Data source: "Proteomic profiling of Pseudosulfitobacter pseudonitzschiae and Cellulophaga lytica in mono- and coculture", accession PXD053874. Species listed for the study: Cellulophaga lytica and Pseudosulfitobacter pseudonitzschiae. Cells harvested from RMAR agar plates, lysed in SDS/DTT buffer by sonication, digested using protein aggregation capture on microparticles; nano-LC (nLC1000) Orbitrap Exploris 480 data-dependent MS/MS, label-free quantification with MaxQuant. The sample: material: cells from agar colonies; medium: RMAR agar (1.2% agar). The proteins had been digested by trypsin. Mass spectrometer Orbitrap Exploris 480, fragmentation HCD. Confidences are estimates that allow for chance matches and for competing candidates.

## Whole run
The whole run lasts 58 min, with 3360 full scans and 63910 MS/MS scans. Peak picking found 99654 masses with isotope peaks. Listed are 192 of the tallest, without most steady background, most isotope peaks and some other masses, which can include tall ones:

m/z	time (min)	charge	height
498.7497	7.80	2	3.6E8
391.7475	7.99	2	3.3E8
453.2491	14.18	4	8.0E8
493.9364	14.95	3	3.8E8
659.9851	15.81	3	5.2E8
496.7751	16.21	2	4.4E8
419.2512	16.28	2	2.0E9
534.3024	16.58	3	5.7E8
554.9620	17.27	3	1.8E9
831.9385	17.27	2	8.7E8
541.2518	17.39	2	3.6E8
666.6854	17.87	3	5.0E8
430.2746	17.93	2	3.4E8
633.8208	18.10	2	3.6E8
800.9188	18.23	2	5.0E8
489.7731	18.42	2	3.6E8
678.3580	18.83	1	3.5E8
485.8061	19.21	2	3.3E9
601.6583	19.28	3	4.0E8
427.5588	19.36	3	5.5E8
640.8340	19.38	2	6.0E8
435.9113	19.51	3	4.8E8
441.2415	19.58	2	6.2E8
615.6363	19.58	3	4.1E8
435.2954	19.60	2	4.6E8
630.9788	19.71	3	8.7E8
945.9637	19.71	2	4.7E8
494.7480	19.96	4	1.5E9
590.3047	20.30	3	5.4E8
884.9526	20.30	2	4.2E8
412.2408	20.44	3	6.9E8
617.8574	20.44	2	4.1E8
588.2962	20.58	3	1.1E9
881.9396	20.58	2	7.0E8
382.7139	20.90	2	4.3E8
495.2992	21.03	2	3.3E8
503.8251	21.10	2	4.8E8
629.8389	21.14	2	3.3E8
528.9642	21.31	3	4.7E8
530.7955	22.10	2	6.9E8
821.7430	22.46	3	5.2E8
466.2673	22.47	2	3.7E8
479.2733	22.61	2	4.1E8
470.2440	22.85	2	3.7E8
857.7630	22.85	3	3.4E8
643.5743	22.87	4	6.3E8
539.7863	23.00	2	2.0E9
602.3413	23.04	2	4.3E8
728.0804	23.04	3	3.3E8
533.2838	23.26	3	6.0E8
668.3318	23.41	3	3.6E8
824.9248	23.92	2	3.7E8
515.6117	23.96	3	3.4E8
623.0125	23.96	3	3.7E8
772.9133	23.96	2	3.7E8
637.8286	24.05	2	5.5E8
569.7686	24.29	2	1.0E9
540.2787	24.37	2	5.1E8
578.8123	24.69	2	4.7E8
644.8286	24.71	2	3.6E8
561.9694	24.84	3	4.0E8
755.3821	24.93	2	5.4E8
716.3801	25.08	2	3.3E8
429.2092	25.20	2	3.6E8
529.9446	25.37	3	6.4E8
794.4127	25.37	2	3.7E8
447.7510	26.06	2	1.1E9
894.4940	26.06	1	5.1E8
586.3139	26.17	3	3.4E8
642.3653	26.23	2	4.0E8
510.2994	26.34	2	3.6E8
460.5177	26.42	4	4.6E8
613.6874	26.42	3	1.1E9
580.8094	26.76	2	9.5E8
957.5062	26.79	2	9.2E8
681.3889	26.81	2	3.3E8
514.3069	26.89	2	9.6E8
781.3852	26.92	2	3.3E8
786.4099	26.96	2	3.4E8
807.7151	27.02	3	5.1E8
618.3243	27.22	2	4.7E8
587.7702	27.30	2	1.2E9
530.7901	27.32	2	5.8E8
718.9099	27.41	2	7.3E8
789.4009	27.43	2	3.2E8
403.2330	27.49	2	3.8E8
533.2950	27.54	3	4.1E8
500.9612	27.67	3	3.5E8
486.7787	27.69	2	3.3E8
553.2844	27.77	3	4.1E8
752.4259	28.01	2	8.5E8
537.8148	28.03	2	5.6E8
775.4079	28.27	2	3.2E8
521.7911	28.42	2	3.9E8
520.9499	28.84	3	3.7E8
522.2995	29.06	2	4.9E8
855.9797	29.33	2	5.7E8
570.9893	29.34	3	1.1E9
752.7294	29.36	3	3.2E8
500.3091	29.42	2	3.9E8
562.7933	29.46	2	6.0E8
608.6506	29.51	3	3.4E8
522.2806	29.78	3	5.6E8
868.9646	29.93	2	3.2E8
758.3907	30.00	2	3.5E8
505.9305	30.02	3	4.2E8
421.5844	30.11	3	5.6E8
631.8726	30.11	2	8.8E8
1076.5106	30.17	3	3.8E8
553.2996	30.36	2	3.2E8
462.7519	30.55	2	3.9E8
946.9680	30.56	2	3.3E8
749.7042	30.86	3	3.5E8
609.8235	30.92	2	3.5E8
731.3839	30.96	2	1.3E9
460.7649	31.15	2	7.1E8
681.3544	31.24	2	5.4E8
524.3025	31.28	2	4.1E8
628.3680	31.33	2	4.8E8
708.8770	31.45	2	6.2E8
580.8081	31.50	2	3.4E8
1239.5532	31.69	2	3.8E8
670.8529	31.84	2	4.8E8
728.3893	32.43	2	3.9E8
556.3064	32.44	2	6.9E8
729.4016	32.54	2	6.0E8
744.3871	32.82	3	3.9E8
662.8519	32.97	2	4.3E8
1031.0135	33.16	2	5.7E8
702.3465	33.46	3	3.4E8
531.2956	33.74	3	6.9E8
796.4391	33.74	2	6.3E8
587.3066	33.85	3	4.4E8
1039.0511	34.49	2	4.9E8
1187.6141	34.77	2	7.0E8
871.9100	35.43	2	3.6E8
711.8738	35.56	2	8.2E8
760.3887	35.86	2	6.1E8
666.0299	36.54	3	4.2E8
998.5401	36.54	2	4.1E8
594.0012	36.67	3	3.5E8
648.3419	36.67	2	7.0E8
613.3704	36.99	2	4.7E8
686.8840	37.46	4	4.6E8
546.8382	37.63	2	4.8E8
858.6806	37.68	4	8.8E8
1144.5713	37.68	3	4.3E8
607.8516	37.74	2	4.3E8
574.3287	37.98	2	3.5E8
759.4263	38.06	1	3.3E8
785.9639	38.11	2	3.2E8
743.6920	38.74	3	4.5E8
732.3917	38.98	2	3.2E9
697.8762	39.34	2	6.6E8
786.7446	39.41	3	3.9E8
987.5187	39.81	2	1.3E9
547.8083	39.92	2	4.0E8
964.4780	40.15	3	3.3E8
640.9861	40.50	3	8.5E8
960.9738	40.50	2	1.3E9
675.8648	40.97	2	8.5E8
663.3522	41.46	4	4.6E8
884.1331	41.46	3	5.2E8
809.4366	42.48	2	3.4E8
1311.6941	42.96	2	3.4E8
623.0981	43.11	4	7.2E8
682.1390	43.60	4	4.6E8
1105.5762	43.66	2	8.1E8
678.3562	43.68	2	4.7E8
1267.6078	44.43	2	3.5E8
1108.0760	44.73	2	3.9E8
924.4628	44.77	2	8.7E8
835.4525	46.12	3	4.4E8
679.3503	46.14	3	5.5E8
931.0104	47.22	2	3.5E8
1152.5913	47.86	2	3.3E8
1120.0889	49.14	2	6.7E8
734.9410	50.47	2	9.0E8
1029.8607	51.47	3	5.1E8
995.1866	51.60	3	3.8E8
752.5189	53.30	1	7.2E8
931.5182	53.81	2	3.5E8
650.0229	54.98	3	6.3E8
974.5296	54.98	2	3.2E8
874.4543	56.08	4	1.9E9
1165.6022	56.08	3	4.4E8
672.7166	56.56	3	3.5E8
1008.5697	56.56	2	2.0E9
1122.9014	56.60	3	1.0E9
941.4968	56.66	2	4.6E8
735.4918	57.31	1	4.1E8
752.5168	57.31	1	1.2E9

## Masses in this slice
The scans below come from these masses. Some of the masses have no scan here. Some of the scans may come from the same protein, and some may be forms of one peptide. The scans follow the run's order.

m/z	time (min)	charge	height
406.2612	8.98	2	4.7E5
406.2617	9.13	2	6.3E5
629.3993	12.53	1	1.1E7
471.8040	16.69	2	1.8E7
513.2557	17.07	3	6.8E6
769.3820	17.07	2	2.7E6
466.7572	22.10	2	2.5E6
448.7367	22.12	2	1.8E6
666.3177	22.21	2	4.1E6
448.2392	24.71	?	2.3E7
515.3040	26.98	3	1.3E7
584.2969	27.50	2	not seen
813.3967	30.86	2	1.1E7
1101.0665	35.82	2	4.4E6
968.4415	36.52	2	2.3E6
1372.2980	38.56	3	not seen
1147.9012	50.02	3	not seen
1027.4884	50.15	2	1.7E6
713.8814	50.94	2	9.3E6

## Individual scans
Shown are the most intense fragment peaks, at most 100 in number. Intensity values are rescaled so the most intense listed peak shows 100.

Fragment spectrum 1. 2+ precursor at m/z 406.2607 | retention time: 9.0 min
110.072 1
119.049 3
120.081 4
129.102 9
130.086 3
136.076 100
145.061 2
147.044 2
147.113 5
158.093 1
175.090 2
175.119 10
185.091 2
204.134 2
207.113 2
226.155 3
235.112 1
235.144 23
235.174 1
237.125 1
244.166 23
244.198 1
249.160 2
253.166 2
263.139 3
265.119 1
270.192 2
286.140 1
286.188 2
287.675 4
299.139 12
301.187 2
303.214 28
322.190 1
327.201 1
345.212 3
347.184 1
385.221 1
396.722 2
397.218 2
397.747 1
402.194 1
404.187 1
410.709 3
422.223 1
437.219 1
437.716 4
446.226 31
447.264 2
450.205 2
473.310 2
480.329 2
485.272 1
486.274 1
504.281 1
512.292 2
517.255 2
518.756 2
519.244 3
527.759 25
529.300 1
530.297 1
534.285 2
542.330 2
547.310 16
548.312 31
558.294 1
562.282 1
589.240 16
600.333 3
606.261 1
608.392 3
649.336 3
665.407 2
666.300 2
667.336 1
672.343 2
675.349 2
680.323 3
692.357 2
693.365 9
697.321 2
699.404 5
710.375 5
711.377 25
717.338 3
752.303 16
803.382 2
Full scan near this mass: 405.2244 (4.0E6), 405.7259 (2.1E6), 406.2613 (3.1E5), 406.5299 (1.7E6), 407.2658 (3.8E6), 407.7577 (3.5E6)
Marked peaks:
y1+ +K	147.113
y2+ +G	204.134
y5+ +PLQ	542.330
b2+ +LR	270.192
b4+ +PL	480.329
b5+ +Q	608.392
b6+ +G	665.407
y1-H2O+	129.102
y1-NH3+	130.086
b2-NH3+	253.166
parent-NH3++	397.747
Match: LRPLQGK (prob. 90%)
Protein: Uncharacterized protein (Celly_2740, F0RAY0)

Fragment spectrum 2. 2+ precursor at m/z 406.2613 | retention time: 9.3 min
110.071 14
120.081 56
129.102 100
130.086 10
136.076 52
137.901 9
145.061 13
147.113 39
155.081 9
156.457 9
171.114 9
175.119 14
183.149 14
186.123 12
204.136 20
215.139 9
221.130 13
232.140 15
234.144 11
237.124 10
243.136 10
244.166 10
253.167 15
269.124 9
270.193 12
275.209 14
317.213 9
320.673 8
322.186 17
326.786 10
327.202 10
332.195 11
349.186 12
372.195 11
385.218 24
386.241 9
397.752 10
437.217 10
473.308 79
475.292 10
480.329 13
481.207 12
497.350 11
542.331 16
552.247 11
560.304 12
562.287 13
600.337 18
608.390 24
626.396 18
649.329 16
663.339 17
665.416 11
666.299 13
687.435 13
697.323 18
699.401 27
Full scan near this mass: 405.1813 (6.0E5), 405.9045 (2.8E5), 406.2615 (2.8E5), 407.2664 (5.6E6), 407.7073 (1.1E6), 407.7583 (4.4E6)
The same precursor as scan 1 and at about the same time. Recurring here: scan 1's b2+, b4+, b5+, b6+, y1+, y2+ and y5+.
Marked peaks:
y1+ +K	147.113
y2+ +G	204.136
y3+ +Q	332.195
y5+ +PL	542.331
b2+ +LR	270.193
b4+ +PL	480.329
b5+ +Q	608.390
b6+ +G	665.416
y1-H2O+	129.102
y1-NH3+	130.086
y2-H2O+	186.123
b2-NH3+	253.167
parent-NH3++	397.752
Match: LRPLQGK (prob. 99%)
Protein: Uncharacterized protein (Celly_2740, F0RAY0)

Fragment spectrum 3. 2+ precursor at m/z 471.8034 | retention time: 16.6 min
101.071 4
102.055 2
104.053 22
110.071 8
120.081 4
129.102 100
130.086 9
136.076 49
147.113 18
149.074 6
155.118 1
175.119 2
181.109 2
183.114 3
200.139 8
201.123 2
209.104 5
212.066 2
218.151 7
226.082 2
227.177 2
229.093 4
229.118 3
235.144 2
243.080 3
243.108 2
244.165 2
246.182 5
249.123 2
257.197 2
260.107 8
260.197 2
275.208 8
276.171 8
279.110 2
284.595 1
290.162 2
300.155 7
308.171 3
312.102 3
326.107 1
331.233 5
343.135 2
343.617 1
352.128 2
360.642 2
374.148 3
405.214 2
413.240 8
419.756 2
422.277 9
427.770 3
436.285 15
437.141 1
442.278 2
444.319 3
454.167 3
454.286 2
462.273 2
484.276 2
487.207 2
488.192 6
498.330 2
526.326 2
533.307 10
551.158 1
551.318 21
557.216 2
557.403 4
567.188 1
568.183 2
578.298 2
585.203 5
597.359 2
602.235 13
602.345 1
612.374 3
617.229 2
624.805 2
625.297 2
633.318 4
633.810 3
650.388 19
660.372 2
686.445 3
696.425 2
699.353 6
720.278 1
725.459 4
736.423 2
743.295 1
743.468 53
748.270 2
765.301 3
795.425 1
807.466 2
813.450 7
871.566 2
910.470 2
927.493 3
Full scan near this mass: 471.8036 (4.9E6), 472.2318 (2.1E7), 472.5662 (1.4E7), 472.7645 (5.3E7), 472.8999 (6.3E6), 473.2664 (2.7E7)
Marked peaks:
y1+ +K	147.113
y2+ +A	218.151
y3+ +L	331.233
y4+ +L	444.319
y5+ +L	557.403
y6+ +E	686.445
y7+ +G	743.468
y8+ +K	871.566
y8++	436.285
b2+ +AK	200.139
b6+	612.374
b7+ +L	725.459
y1-H2O+	129.102
y1-NH3+	130.086
y2-NH3+	201.123
y8-NH3++	427.770
b2-NH3+	183.114
internal-GEL	300.155
internal-GELL	413.240
imm(E)	102.055
Match: AKGELLLAK (prob. 99%)
Protein: Uncharacterized protein (Celly_2740, F0RAY0)
Apparently also in the isolation window: MQNNNYVEFKK, charge 3, m/z 472.23; its peaks: b2+ 260.107, y2+ 275.208, b3+ 374.148, y3+ 422.277, b4+ 488.192, y4+ 551.318, b5+ 602.235, y5+ 650.388, b6+ 765.301, y6+ 813.450, y7+ 927.493

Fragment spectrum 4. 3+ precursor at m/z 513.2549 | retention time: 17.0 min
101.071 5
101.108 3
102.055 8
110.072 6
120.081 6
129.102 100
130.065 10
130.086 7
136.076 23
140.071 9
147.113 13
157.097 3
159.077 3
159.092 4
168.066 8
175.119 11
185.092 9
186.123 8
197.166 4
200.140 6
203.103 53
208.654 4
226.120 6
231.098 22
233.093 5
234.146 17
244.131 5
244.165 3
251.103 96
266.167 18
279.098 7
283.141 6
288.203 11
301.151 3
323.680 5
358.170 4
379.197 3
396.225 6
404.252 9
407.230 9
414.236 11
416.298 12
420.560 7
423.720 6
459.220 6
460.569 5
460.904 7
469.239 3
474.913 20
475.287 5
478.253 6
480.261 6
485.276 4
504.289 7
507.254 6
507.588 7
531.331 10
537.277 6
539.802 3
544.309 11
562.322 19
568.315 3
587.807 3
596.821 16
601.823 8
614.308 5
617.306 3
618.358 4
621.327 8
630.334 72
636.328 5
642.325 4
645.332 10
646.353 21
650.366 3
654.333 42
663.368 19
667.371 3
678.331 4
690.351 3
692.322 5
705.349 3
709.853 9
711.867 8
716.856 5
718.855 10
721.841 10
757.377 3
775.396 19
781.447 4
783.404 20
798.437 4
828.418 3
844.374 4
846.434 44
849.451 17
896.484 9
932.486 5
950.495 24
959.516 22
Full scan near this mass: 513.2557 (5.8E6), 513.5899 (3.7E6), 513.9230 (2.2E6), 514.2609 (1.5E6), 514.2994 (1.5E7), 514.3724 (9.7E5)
Marked peaks:
y1+ +K	147.113
y2+ +S	234.146
y4+ +GL	404.252
y5+ +A	475.287
y6+ +S	562.322
y7+ +T	663.368
y8+ +W	849.451
y9+ +T	950.495
y10++ +K	539.802
y11++ +G	568.315
y12++ +G	596.821
y13++ +D	654.333
y14++ +E	718.855
b2+ +TE	231.098
y1-H2O+	129.102
y1-NH3+	130.086
y6-H2O+	544.309
y9-H2O+	932.486
y13-H2O++	645.332
y14-H2O++	709.853
a2+	203.103
parent-H2O+++	507.254
internal-DGGK	358.170
imm(K)	101.108
imm(E)	102.055
imm(W)	159.092
parent-H2O+++ isotope	507.588
Match: TEDGGKTWTSAGLSK (prob. 99%)
Protein: Glycosyl hydrolase BNR repeat-containing protein (Celly_1541, F0R9N3)
Apparently also in the isolation window: KIFSAAPYK, charge 2, m/z 512.80; its peaks: y3+ 407.230, b6+ 618.358, y7+ 783.404, y8+ 896.484

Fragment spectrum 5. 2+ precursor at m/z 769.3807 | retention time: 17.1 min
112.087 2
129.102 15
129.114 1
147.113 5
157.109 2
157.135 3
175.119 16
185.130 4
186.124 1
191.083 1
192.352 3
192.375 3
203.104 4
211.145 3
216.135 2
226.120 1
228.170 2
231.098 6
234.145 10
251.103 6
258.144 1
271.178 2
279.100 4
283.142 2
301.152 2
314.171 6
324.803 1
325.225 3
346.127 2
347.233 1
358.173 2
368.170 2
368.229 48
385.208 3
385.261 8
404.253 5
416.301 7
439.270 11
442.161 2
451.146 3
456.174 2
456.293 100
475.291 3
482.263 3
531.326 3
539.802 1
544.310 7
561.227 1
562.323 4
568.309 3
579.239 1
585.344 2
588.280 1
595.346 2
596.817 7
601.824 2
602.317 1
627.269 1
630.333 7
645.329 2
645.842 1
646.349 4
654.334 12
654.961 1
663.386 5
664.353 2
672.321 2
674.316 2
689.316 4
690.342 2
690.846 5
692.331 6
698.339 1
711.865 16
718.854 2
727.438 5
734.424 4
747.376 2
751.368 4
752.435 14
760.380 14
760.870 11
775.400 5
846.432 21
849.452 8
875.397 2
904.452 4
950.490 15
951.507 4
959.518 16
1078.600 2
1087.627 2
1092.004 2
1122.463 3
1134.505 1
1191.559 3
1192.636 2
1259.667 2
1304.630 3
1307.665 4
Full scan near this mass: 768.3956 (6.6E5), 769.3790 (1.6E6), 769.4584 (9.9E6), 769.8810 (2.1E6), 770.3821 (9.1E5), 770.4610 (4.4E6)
Same neutral mass as scan 4, in a different charge state and at about the same time. The peaks in common include scan 4's y6+, y8+, y9+, y10++, y11++, y12++, y13++ and y14++.
Marked peaks:
y1+ +K	147.113
y2+ +S	234.145
y3+ +L	347.233
y4+ +G	404.253
y5+ +A	475.291
y6+ +S	562.323
y8+ +WT	849.452
y9+ +T	950.490
y10+ +K	1078.600
y10++	539.802
y11++ +G	568.309
y12+ +G	1192.636
y12++	596.817
y13+ +D	1307.665
y13++	654.334
y14++ +E	718.854
b2+ +TE	231.098
b3+ +D	346.127
b7+	689.316
b8+ +W	875.397
b11+ +TSA	1134.505
b13+ +GL	1304.630
y1-H2O+	129.102
y2-H2O+	216.135
y6-H2O+	544.310
y7-NH3+	646.349
y13-H2O++	645.329
b5-H2O+	442.161
a2+	203.104
parent-H2O++	760.380
parent-NH3++	760.870
internal-GLS	258.144
internal-DGGK	358.173
Match: TEDGGKTWTSAGLSK (prob. 99%)
Protein: Glycosyl hydrolase BNR repeat-containing protein (Celly_1541, F0R9N3)

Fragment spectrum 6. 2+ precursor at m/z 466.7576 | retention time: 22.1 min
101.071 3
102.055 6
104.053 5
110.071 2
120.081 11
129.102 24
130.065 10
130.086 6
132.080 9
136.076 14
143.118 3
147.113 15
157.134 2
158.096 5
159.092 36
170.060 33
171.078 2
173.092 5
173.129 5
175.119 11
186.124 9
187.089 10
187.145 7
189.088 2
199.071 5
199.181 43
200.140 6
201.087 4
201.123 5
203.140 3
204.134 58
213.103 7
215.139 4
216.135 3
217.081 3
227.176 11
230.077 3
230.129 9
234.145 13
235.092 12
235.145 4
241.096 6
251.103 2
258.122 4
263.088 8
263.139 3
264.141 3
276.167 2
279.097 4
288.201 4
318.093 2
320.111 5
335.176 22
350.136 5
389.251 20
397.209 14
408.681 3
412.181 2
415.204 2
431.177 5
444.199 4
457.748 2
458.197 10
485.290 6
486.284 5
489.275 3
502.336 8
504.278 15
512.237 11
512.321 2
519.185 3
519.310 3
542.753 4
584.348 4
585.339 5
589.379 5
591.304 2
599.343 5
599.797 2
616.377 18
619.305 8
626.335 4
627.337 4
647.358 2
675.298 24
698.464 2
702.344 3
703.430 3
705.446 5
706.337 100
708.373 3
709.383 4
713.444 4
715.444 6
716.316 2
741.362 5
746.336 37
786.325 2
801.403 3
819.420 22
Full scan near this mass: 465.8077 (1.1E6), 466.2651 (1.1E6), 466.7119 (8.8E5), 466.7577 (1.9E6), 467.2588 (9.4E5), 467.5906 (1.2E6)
Marked peaks:
y1+ +R	175.119
y2+ +T	276.167
y3+ +L	389.251
y4+ +D	504.278
y5+ +D	619.305
y6+ +S	706.337
y7+ +L	819.420
b2+ +LL	227.176
a2+	199.181
parent-H2O++	457.748
internal-SDD	318.093
internal-LSDD	431.177
Match: LLSDDLTR (prob. 99%)
Protein: Glycosyl hydrolase BNR repeat-containing protein (Celly_1541, F0R9N3)
Apparently also in the isolation window: WAYDYSK, charge 2, m/z 466.71; its peaks: y1+ 147.113, y2+ 234.145, b2+ 258.122, y3+ 397.209, y4+ 512.237, y5+ 675.298, y6+ 746.336

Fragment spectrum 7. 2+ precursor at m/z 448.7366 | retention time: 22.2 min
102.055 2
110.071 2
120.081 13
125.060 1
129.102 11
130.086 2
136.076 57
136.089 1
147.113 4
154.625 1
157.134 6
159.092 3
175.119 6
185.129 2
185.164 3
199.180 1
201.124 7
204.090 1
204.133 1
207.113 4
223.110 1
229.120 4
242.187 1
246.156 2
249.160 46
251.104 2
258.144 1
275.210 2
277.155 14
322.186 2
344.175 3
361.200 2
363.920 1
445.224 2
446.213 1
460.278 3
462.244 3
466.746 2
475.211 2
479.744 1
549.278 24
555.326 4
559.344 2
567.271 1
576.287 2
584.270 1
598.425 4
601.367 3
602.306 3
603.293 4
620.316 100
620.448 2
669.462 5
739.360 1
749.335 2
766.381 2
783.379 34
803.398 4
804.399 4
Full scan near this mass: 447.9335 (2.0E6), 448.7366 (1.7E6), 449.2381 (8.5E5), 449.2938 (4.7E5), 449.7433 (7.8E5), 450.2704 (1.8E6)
Marked peaks:
y1+ +R	175.119
y2+ +W	361.200
y3+ +T	462.244
y4+ +S	549.278
y5+ +A	620.316
y6+ +Y	783.379
b2+ +LY	277.155
y2-NH3+	344.175
y3-NH3+	445.224
y5-H2O+	602.306
y5-NH3+	603.293
a2+	249.160
imm(Y)	136.076
imm(W)	159.092
Match: LYASTWR (prob. 99%)
Protein: Glycosyl hydrolase BNR repeat-containing protein (Celly_1541, F0R9N3)

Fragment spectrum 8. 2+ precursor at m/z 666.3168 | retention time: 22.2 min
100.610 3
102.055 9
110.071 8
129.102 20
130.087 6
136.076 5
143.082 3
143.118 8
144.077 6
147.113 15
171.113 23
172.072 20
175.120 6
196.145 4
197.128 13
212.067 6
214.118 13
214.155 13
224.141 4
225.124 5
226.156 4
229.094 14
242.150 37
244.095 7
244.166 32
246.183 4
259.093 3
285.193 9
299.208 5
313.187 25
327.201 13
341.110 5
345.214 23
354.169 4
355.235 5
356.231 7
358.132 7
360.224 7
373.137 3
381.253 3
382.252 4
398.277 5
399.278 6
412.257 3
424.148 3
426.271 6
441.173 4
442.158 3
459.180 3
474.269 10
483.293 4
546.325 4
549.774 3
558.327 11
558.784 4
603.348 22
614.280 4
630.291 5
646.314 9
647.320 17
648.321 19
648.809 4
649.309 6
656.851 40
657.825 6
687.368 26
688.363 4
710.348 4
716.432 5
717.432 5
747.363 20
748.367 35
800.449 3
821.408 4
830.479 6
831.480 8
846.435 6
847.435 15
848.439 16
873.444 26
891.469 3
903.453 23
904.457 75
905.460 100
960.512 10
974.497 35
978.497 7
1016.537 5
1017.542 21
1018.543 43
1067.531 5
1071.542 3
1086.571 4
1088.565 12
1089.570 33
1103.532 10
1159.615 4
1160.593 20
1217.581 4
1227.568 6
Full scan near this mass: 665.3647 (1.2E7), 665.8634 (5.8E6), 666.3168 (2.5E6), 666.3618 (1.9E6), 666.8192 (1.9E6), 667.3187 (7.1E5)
Marked peaks:
y1+ +K	147.113
y2+ +P	244.166
y3+ +T	345.214
y5+ +NV	558.327
y6+ +E	687.368
y7+ +W	873.444
y8+ +T	974.497
y9+ +E	1103.532
y11+ +GG	1217.581
b2+ +NG	172.072
b3+ +G	229.094
b4+ +E	358.132
b5+ +T	459.180
y1-H2O+	129.102
y1-NH3+	130.087
y2-H2O+	226.156
y3-H2O+	327.201
y4-H2O+	426.271
b3-NH3+	212.067
b4-NH3+	341.110
b5-H2O+	441.173
b5-NH3+	442.158
a2+	144.077
internal-GGE	244.095
imm(E)	102.055
Match: NGGETWENVTPK (prob. 99%)
Protein: Glycosyl hydrolase BNR repeat-containing protein (Celly_1541, F0R9N3)
Apparently also in the isolation window: VAAALGVTGDAVER, charge 2, m/z 664.86; its peaks: b2+ 171.113, y1+ 175.120, b3+ 242.150, b4+ 313.187, y4+ 474.269, b6+ 483.293, y6+ 646.314, y7+ 747.363, y8+ 846.435, y9+ 903.453, y10+ 1016.537

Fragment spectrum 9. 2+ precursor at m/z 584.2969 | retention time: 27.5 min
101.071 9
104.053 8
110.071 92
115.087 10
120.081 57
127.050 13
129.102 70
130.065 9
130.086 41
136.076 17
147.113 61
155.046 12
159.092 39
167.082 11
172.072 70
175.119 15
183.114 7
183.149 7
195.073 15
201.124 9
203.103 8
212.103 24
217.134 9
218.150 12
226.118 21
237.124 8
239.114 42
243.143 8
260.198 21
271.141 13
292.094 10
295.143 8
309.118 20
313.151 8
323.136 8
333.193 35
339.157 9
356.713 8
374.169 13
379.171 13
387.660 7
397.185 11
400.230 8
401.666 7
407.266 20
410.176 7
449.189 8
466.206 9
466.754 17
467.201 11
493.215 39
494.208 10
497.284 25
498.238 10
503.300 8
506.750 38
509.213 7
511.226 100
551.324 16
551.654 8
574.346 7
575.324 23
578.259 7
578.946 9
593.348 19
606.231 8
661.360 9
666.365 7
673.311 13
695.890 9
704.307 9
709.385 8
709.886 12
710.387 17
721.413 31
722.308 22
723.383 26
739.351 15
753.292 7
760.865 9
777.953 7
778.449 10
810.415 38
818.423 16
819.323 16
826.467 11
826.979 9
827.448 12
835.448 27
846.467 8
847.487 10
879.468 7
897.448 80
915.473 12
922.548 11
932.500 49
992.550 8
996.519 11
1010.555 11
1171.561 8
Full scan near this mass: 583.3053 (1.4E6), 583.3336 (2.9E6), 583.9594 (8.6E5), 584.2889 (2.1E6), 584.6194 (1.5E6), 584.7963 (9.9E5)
Marked peaks:
y1+ +K	147.113
y2+ +W	333.193
y4+ +GI	503.300
y5+ +Y	666.365
y6+ +G	723.383
y7+ +S	810.415
y8+ +S	897.448
y9+ +V	996.519
b2+ +GN	172.072
b3+ +V	271.141
b8+	722.308
y1-H2O+	129.102
y1-NH3+	130.086
b2-NH3+	155.046
b8-H2O+	704.307
a3+	243.143
imm(Y)	136.076
imm(W)	159.092
Match: GNVSSGYGIWK (prob. 99%)
Protein: Glycosyl hydrolase BNR repeat-containing protein (Celly_1541, F0R9N3)

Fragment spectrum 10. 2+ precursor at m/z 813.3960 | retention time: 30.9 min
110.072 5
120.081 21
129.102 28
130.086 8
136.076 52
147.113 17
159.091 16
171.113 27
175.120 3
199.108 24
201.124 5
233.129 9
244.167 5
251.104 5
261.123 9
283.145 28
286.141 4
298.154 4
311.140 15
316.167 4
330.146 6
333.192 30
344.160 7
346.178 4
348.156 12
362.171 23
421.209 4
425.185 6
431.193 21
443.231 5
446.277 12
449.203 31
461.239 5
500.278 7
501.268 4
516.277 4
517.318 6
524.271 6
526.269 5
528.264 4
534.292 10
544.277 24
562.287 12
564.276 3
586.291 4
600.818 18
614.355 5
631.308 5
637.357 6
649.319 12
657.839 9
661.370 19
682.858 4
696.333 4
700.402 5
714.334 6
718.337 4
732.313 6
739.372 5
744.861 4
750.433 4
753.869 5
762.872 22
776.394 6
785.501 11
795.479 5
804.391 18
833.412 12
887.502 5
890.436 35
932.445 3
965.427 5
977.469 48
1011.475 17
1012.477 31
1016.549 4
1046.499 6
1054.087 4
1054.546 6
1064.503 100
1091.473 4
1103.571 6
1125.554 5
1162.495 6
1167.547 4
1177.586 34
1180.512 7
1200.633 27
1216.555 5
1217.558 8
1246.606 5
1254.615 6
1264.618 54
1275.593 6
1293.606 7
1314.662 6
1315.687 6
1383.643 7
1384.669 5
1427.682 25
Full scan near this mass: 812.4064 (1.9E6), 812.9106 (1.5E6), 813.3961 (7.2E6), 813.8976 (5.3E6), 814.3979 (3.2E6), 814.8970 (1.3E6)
Marked peaks:
y1+ +K	147.113
y2+ +W	333.192
y3+ +L	446.277
y4+ +A	517.318
y6+ +GS	661.370
y7+ +D	776.394
y8+ +G	833.412
y9+ +G	890.436
y10+ +S	977.469
y11+ +S	1064.503
y12+ +L	1177.586
y13+ +S	1264.618
y14+ +Y	1427.682
y15++ +P	762.872
b2+ +TP	199.108
b3+ +Y	362.171
b4+ +S	449.203
b5+ +L	562.287
b6+ +S	649.319
b10+	965.427
b13+ +GSA	1180.512
b14+ +L	1293.606
y1-H2O+	129.102
y1-NH3+	130.086
y2-NH3+	316.167
y11-H2O+	1046.499
y13-H2O+	1246.606
y15-H2O++	753.869
b3-H2O+	344.160
b4-H2O+	431.193
b5-H2O+	544.277
b6-H2O+	631.308
b7-H2O+	718.337
b12-H2O+	1091.473
b13-H2O+	1162.495
b14-H2O+	1275.593
a2+	171.113
a4+	421.209
a5+	534.292
parent-H2O++	804.391
internal-SL	201.124
internal-PY-CO	233.129
internal-YS	251.104
internal-PY	261.123
internal-PYS-H2O	330.146
internal-PYS	348.156
internal-PYSL	461.239
imm(Y)	136.076
imm(W)	159.091
Match: TPYSLSSGGDGSALWK (prob. 99%)
Protein: Glycosyl hydrolase BNR repeat-containing protein (Celly_1541, F0R9N3)

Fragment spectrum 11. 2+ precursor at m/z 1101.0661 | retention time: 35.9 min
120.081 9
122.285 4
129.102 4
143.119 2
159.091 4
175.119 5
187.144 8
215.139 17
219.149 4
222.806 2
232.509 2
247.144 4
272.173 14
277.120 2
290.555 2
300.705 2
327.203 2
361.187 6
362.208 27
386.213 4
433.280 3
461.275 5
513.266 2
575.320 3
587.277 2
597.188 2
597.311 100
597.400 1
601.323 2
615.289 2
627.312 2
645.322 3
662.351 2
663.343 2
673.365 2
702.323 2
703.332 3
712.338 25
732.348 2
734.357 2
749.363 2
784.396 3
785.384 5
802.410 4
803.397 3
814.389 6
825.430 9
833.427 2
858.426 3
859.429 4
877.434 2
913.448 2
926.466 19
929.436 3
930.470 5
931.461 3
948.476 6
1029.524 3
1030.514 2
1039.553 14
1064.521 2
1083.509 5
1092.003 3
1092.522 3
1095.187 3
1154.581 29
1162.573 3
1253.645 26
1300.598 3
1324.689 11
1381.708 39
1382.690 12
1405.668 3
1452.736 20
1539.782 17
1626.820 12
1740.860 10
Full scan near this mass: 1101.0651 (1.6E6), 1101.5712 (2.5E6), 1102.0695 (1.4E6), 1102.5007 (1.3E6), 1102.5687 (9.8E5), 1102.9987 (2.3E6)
Marked peaks:
y1+ +R	175.119
y2+ +P	272.173
y3+ +N	386.213
y5+ +PN	597.311
y6+ +D	712.338
y7+ +L	825.430
y8+ +T	926.466
y9+ +L	1039.553
y10+ +D	1154.581
y11+ +V	1253.645
y12+ +A	1324.689
y13+ +G	1381.708
y14+ +A	1452.736
y15+ +S	1539.782
y16+ +S	1626.820
y17+ +N	1740.860
b2+ +TL	215.139
b3+ +F	362.208
b4+ +V	461.275
b5+ +N	575.320
b6+ +S	662.351
b9+ +SAG	877.434
b10+ +A	948.476
b12+ +VD	1162.573
b6-NH3+	645.322
b7-NH3+	732.348
b8-H2O+	802.410
b8-NH3+	803.397
b9-H2O+	859.429
b10-H2O+	930.470
b10-NH3+	931.461
b11-H2O+	1029.524
b11-NH3+	1030.514
a2+	187.144
a4+	433.280
internal-FV-CO	219.149
internal-FV	247.144
internal-FVN	361.187
imm(F)	120.081
Match: TLFVNSSAGAVDLTLDPNNPR (prob. 99%)
Protein: Glycosyl hydrolase BNR repeat-containing protein (Celly_1541, F0R9N3)

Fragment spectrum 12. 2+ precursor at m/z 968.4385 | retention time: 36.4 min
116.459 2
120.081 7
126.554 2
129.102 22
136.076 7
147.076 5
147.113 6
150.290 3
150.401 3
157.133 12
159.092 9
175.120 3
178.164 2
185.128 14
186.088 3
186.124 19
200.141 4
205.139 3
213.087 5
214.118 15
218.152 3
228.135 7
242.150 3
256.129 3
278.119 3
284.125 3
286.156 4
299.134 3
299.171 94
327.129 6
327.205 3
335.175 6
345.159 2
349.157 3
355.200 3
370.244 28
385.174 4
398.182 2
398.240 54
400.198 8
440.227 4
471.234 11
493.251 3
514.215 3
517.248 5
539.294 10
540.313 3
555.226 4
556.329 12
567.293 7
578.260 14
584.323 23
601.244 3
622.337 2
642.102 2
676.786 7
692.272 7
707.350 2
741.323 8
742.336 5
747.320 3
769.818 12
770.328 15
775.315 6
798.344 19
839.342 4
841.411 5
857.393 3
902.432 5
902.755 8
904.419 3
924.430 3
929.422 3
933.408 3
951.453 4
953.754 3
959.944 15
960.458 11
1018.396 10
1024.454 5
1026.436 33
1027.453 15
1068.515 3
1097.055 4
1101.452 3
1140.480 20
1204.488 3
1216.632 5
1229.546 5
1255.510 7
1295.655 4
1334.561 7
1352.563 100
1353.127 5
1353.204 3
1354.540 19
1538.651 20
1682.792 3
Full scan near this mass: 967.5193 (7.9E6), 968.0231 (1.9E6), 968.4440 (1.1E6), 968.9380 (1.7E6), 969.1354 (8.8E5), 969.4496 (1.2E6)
Marked peaks:
y1+ +K	147.113
y3+ +GM	335.175
y6+ +GAD	578.260
y7+ +Y	741.323
y8+ +G	798.344
y10+ +PM	1026.436
y11+ +N	1140.480
y12+ +D	1255.510
y13+ +P	1352.563
y13++	676.786
y14+ +W	1538.651
y14++	769.818
b2+ +AI	185.128
b3+ +N	299.171
b4+ +V	398.240
b5+ +W	584.323
y1-H2O+	129.102
y13-H2O+	1334.561
b5-NH3+	567.293
a2+	157.133
a4+	370.244
internal-NV-CO	186.124
internal-IN-CO	200.141
internal-PD	213.087
internal-NV	214.118
internal-IN	228.135
internal-VW	286.156
internal-PDN	327.129
internal-INV	327.205
internal-NVW	400.198
internal-PDNPM	555.226
imm(Y)	136.076
imm(W)	159.092
Match: AINVWPDNPMGYGADGMK (prob. 99%)
Protein: Glycosyl hydrolase BNR repeat-containing protein (Celly_1541, F0R9N3)

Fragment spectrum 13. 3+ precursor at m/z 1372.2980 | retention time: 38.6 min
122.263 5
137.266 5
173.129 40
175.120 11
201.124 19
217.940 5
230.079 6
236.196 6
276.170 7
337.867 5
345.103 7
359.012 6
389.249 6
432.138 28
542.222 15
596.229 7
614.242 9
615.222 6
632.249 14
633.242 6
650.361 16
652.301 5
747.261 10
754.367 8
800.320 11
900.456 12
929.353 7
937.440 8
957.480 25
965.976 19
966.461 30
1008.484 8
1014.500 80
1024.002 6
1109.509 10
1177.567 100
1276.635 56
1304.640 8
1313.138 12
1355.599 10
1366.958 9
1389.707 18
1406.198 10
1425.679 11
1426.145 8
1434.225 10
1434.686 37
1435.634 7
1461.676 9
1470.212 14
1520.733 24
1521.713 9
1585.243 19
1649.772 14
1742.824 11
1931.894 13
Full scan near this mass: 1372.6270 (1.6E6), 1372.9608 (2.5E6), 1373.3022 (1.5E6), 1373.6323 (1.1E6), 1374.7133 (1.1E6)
Marked peaks:
y1+ +R	175.120
y2+ +T	276.170
y3+ +L	389.249
y6+ +GGF	650.361
y8+ +SY	900.456
y9+ +G	957.480
y10+ +G	1014.500
y11+ +Y	1177.567
y12+ +V	1276.635
y13+ +I	1389.707
y18++	965.976
b2+ +SI	201.124
b6+	632.249
y28-NH3++	1425.679
b6-H2O+	614.242
b6-NH3+	615.222
b7-H2O+	800.320
b8-H2O+	929.353
a2+	173.129
internal-DN	230.079
internal-DND	345.103
internal-SDND	432.138
internal-PTNND	542.222
Match: SISDNDWEETAGGESAHIAVDPTNNDIVYGGSYGGFLTR (prob. 90%)
Protein: Glycosyl hydrolase BNR repeat-containing protein (Celly_1541, F0R9N3)

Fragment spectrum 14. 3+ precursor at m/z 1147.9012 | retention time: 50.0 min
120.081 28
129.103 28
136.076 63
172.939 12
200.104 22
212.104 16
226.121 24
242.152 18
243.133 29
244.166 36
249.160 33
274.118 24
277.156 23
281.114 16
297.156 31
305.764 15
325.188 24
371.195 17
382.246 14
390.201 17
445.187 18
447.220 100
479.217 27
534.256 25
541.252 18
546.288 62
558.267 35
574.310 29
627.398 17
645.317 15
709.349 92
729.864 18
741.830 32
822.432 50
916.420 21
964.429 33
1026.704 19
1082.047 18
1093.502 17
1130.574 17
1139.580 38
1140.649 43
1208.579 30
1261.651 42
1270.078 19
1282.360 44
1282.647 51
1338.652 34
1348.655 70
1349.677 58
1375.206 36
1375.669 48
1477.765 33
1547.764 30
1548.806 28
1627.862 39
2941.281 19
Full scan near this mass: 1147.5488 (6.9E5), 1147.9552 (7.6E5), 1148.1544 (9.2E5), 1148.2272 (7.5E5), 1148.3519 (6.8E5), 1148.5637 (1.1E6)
Marked peaks:
y4+	390.201
y5+ +G	447.220
y6+ +V	546.288
y7+ +Y	709.349
y8+ +I	822.432
y12+	1261.651
y13+ +S	1348.655
y15+ +AQ	1547.764
b2+ +SW	274.118
b4+ +GN	445.187
b5+ +I	558.267
b9+	964.429
y1-H2O+	129.103
y14-H2O++	729.864
internal-IGA	242.152
internal-PNI	325.188
internal-GAIE	371.195
imm(F)	120.081
imm(Y)	136.076
Match: SWGNISDGFFGGSIGAIEVAQSDPNIIYVGGGEK (prob. 90%)
Protein: Glycosyl hydrolase BNR repeat-containing protein (Celly_1541, F0R9N3)

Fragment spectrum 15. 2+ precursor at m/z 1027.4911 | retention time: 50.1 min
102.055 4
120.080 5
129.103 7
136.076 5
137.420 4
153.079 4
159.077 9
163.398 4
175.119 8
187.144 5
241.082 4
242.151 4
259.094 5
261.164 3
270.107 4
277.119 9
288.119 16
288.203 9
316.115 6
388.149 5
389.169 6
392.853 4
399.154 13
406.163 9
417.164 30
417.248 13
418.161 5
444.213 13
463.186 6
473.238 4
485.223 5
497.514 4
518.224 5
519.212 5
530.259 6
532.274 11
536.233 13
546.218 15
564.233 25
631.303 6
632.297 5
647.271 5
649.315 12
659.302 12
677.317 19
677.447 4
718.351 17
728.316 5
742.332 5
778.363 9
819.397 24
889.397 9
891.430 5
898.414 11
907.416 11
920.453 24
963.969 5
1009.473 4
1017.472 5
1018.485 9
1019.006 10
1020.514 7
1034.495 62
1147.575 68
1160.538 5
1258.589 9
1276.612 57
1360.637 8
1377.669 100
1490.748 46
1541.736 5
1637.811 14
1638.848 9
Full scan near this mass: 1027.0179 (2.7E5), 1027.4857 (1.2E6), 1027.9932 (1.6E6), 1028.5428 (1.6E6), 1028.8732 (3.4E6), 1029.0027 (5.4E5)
Marked peaks:
y1+ +R	175.119
y2+ +L	288.203
y3+ +E	417.248
y4+ +D	532.274
y5+ +W	718.351
y6+ +T	819.397
y7+ +T	920.453
y8+ +N	1034.495
y9+ +L	1147.575
y10+ +E	1276.612
y11+ +T	1377.669
y12+ +L	1490.748
y13+ +F	1637.811
b2+ +TG	159.077
b3+ +E	288.119
b4+ +E	417.164
b5+ +F	564.233
b6+ +L	677.317
b7+ +T	778.363
b8+ +E	907.416
y8-NH3+	1017.472
y10-H2O+	1258.589
y11-NH3+	1360.637
b3-H2O+	270.107
b4-H2O+	399.154
b5-H2O+	546.218
b6-H2O+	659.302
b8-H2O+	889.397
a4+	389.169
a5+	536.233
parent-H2O++	1018.485
internal-EE-H2O	241.082
internal-EE	259.094
internal-EF	277.119
internal-GEE	316.115
internal-EEF-H2O	388.149
internal-EEF	406.163
internal-GEEF	463.186
imm(E)	102.055
imm(F)	120.080
Match: TGEEFLTELNTTWDELR (prob. 99%)
Protein: Transcriptional regulator, PadR-like family (Celly_2503, F0RI39)

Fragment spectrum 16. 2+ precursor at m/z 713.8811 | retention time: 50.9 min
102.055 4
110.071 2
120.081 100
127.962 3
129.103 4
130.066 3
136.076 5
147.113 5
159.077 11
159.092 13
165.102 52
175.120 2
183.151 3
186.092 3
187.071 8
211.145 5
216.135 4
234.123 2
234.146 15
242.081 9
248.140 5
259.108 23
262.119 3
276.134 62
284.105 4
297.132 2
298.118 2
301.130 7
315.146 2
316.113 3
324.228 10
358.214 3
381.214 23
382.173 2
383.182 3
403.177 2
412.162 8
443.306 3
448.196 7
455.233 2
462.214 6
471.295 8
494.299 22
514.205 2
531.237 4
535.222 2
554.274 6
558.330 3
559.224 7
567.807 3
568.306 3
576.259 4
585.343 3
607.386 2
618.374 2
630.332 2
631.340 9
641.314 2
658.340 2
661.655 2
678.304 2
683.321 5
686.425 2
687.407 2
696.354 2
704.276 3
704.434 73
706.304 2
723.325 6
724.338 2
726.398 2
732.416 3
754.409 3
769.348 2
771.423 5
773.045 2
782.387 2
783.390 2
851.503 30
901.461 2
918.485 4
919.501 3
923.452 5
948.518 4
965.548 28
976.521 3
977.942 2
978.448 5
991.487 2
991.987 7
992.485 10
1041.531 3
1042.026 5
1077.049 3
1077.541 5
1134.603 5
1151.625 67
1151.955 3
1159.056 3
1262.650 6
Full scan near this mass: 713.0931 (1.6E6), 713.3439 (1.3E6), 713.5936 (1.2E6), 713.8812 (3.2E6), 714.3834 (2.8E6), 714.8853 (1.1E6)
Marked peaks:
y1+ +K	147.113
y2+ +S	234.146
y3+ +F	381.214
y4+ +L	494.299
y5+ +I	607.386
y6+ +P	704.434
y7+ +F	851.503
y8+ +N	965.548
y9+ +W	1151.625
b2+ +FQ	276.134
b3+ +W	462.214
b4+ +N	576.259
b5+ +F	723.325
y1-H2O+	129.103
y2-H2O+	216.135
y6-H2O+	686.425
y6-NH3+	687.407
y8-NH3+	948.518
y9-NH3+	1134.603
y9-NH3++	567.807
y10-H2O++	631.340
b2-NH3+	259.108
b5-NH3+	706.304
a2+	248.140
internal-PI-CO	183.151
internal-PI	211.145
internal-NF-CO	234.123
internal-NF	262.119
internal-WN	301.130
internal-QW	315.146
internal-PIL	324.228
internal-FPI	358.214
internal-WNF	448.196
internal-FPIL	471.295
internal-PILFS	558.330
imm(F)	120.081
imm(W)	159.092
y9-NH3++ isotope	568.306
Match: FQWNFPILFSK (prob. 99%)
Protein: Glycosyl hydrolase BNR repeat-containing protein (Celly_1541, F0R9N3)
Apparently also in the isolation window: DAEAFYAVHSERPFFGELVEFMTR, charge 4, m/z 712.84; its peaks: y1+ 175.120, b2+ 187.071, b3+ 316.113, y4+ 554.274, y5+ 683.321, y6+ 782.387

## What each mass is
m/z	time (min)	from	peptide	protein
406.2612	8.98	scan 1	LRPLQGK	Uncharacterized protein (F0RAY0)
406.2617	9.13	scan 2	LRPLQGK	Uncharacterized protein (F0RAY0)
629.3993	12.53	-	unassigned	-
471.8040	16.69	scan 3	AKGELLLAK	Uncharacterized protein (F0RAY0)
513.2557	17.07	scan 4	TEDGGKTWTSAGLSK	Glycosyl hydrolase BNR repeat-containing protein (F0R9N3)
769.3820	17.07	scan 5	TEDGGKTWTSAGLSK	Glycosyl hydrolase BNR repeat-containing protein (F0R9N3)
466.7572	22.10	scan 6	LLSDDLTR	Glycosyl hydrolase BNR repeat-containing protein (F0R9N3)
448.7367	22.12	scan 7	LYASTWR	Glycosyl hydrolase BNR repeat-containing protein (F0R9N3)
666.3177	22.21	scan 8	NGGETWENVTPK	Glycosyl hydrolase BNR repeat-containing protein (F0R9N3)
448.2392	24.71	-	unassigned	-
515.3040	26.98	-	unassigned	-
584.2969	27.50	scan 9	GNVSSGYGIWK	Glycosyl hydrolase BNR repeat-containing protein (F0R9N3)
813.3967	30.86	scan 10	TPYSLSSGGDGSALWK	Glycosyl hydrolase BNR repeat-containing protein (F0R9N3)
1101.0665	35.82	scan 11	TLFVNSSAGAVDLTLDPNNPR	Glycosyl hydrolase BNR repeat-containing protein (F0R9N3)
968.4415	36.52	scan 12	AINVWPDNPMGYGADGMK	Glycosyl hydrolase BNR repeat-containing protein (F0R9N3)
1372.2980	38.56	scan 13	SISDNDWEETAGGESAHIAVDPTNNDIVYGGSYGGFLTR	Glycosyl hydrolase BNR repeat-containing protein (F0R9N3)
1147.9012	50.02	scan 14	SWGNISDGFFGGSIGAIEVAQSDPNIIYVGGGEK	Glycosyl hydrolase BNR repeat-containing protein (F0R9N3)
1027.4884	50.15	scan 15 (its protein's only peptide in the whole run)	TGEEFLTELNTTWDELR	Transcriptional regulator, PadR-like family (F0RI39) (rests on one peptide)
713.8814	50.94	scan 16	FQWNFPILFSK	Glycosyl hydrolase BNR repeat-containing protein (F0R9N3)

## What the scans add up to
- Scans 1, 2 and 3: 2 peptides of Uncharacterized protein (Celly_2740, F0RAY0). These scans cover residues 104-119 of its 140 residues.
- Scans 4, 5, 6, 7, 8, 9, 10, 11, 12, 13, 14 and 16: 11 peptides of Glycosyl hydrolase BNR repeat-containing protein (Celly_1541, F0R9N3). These scans cover residues 77-110, 114-139, 186-206, 208-214, 218-233, 423-461, 471-488, 491-501, 526-533 and 586-597 of its 1033 residues.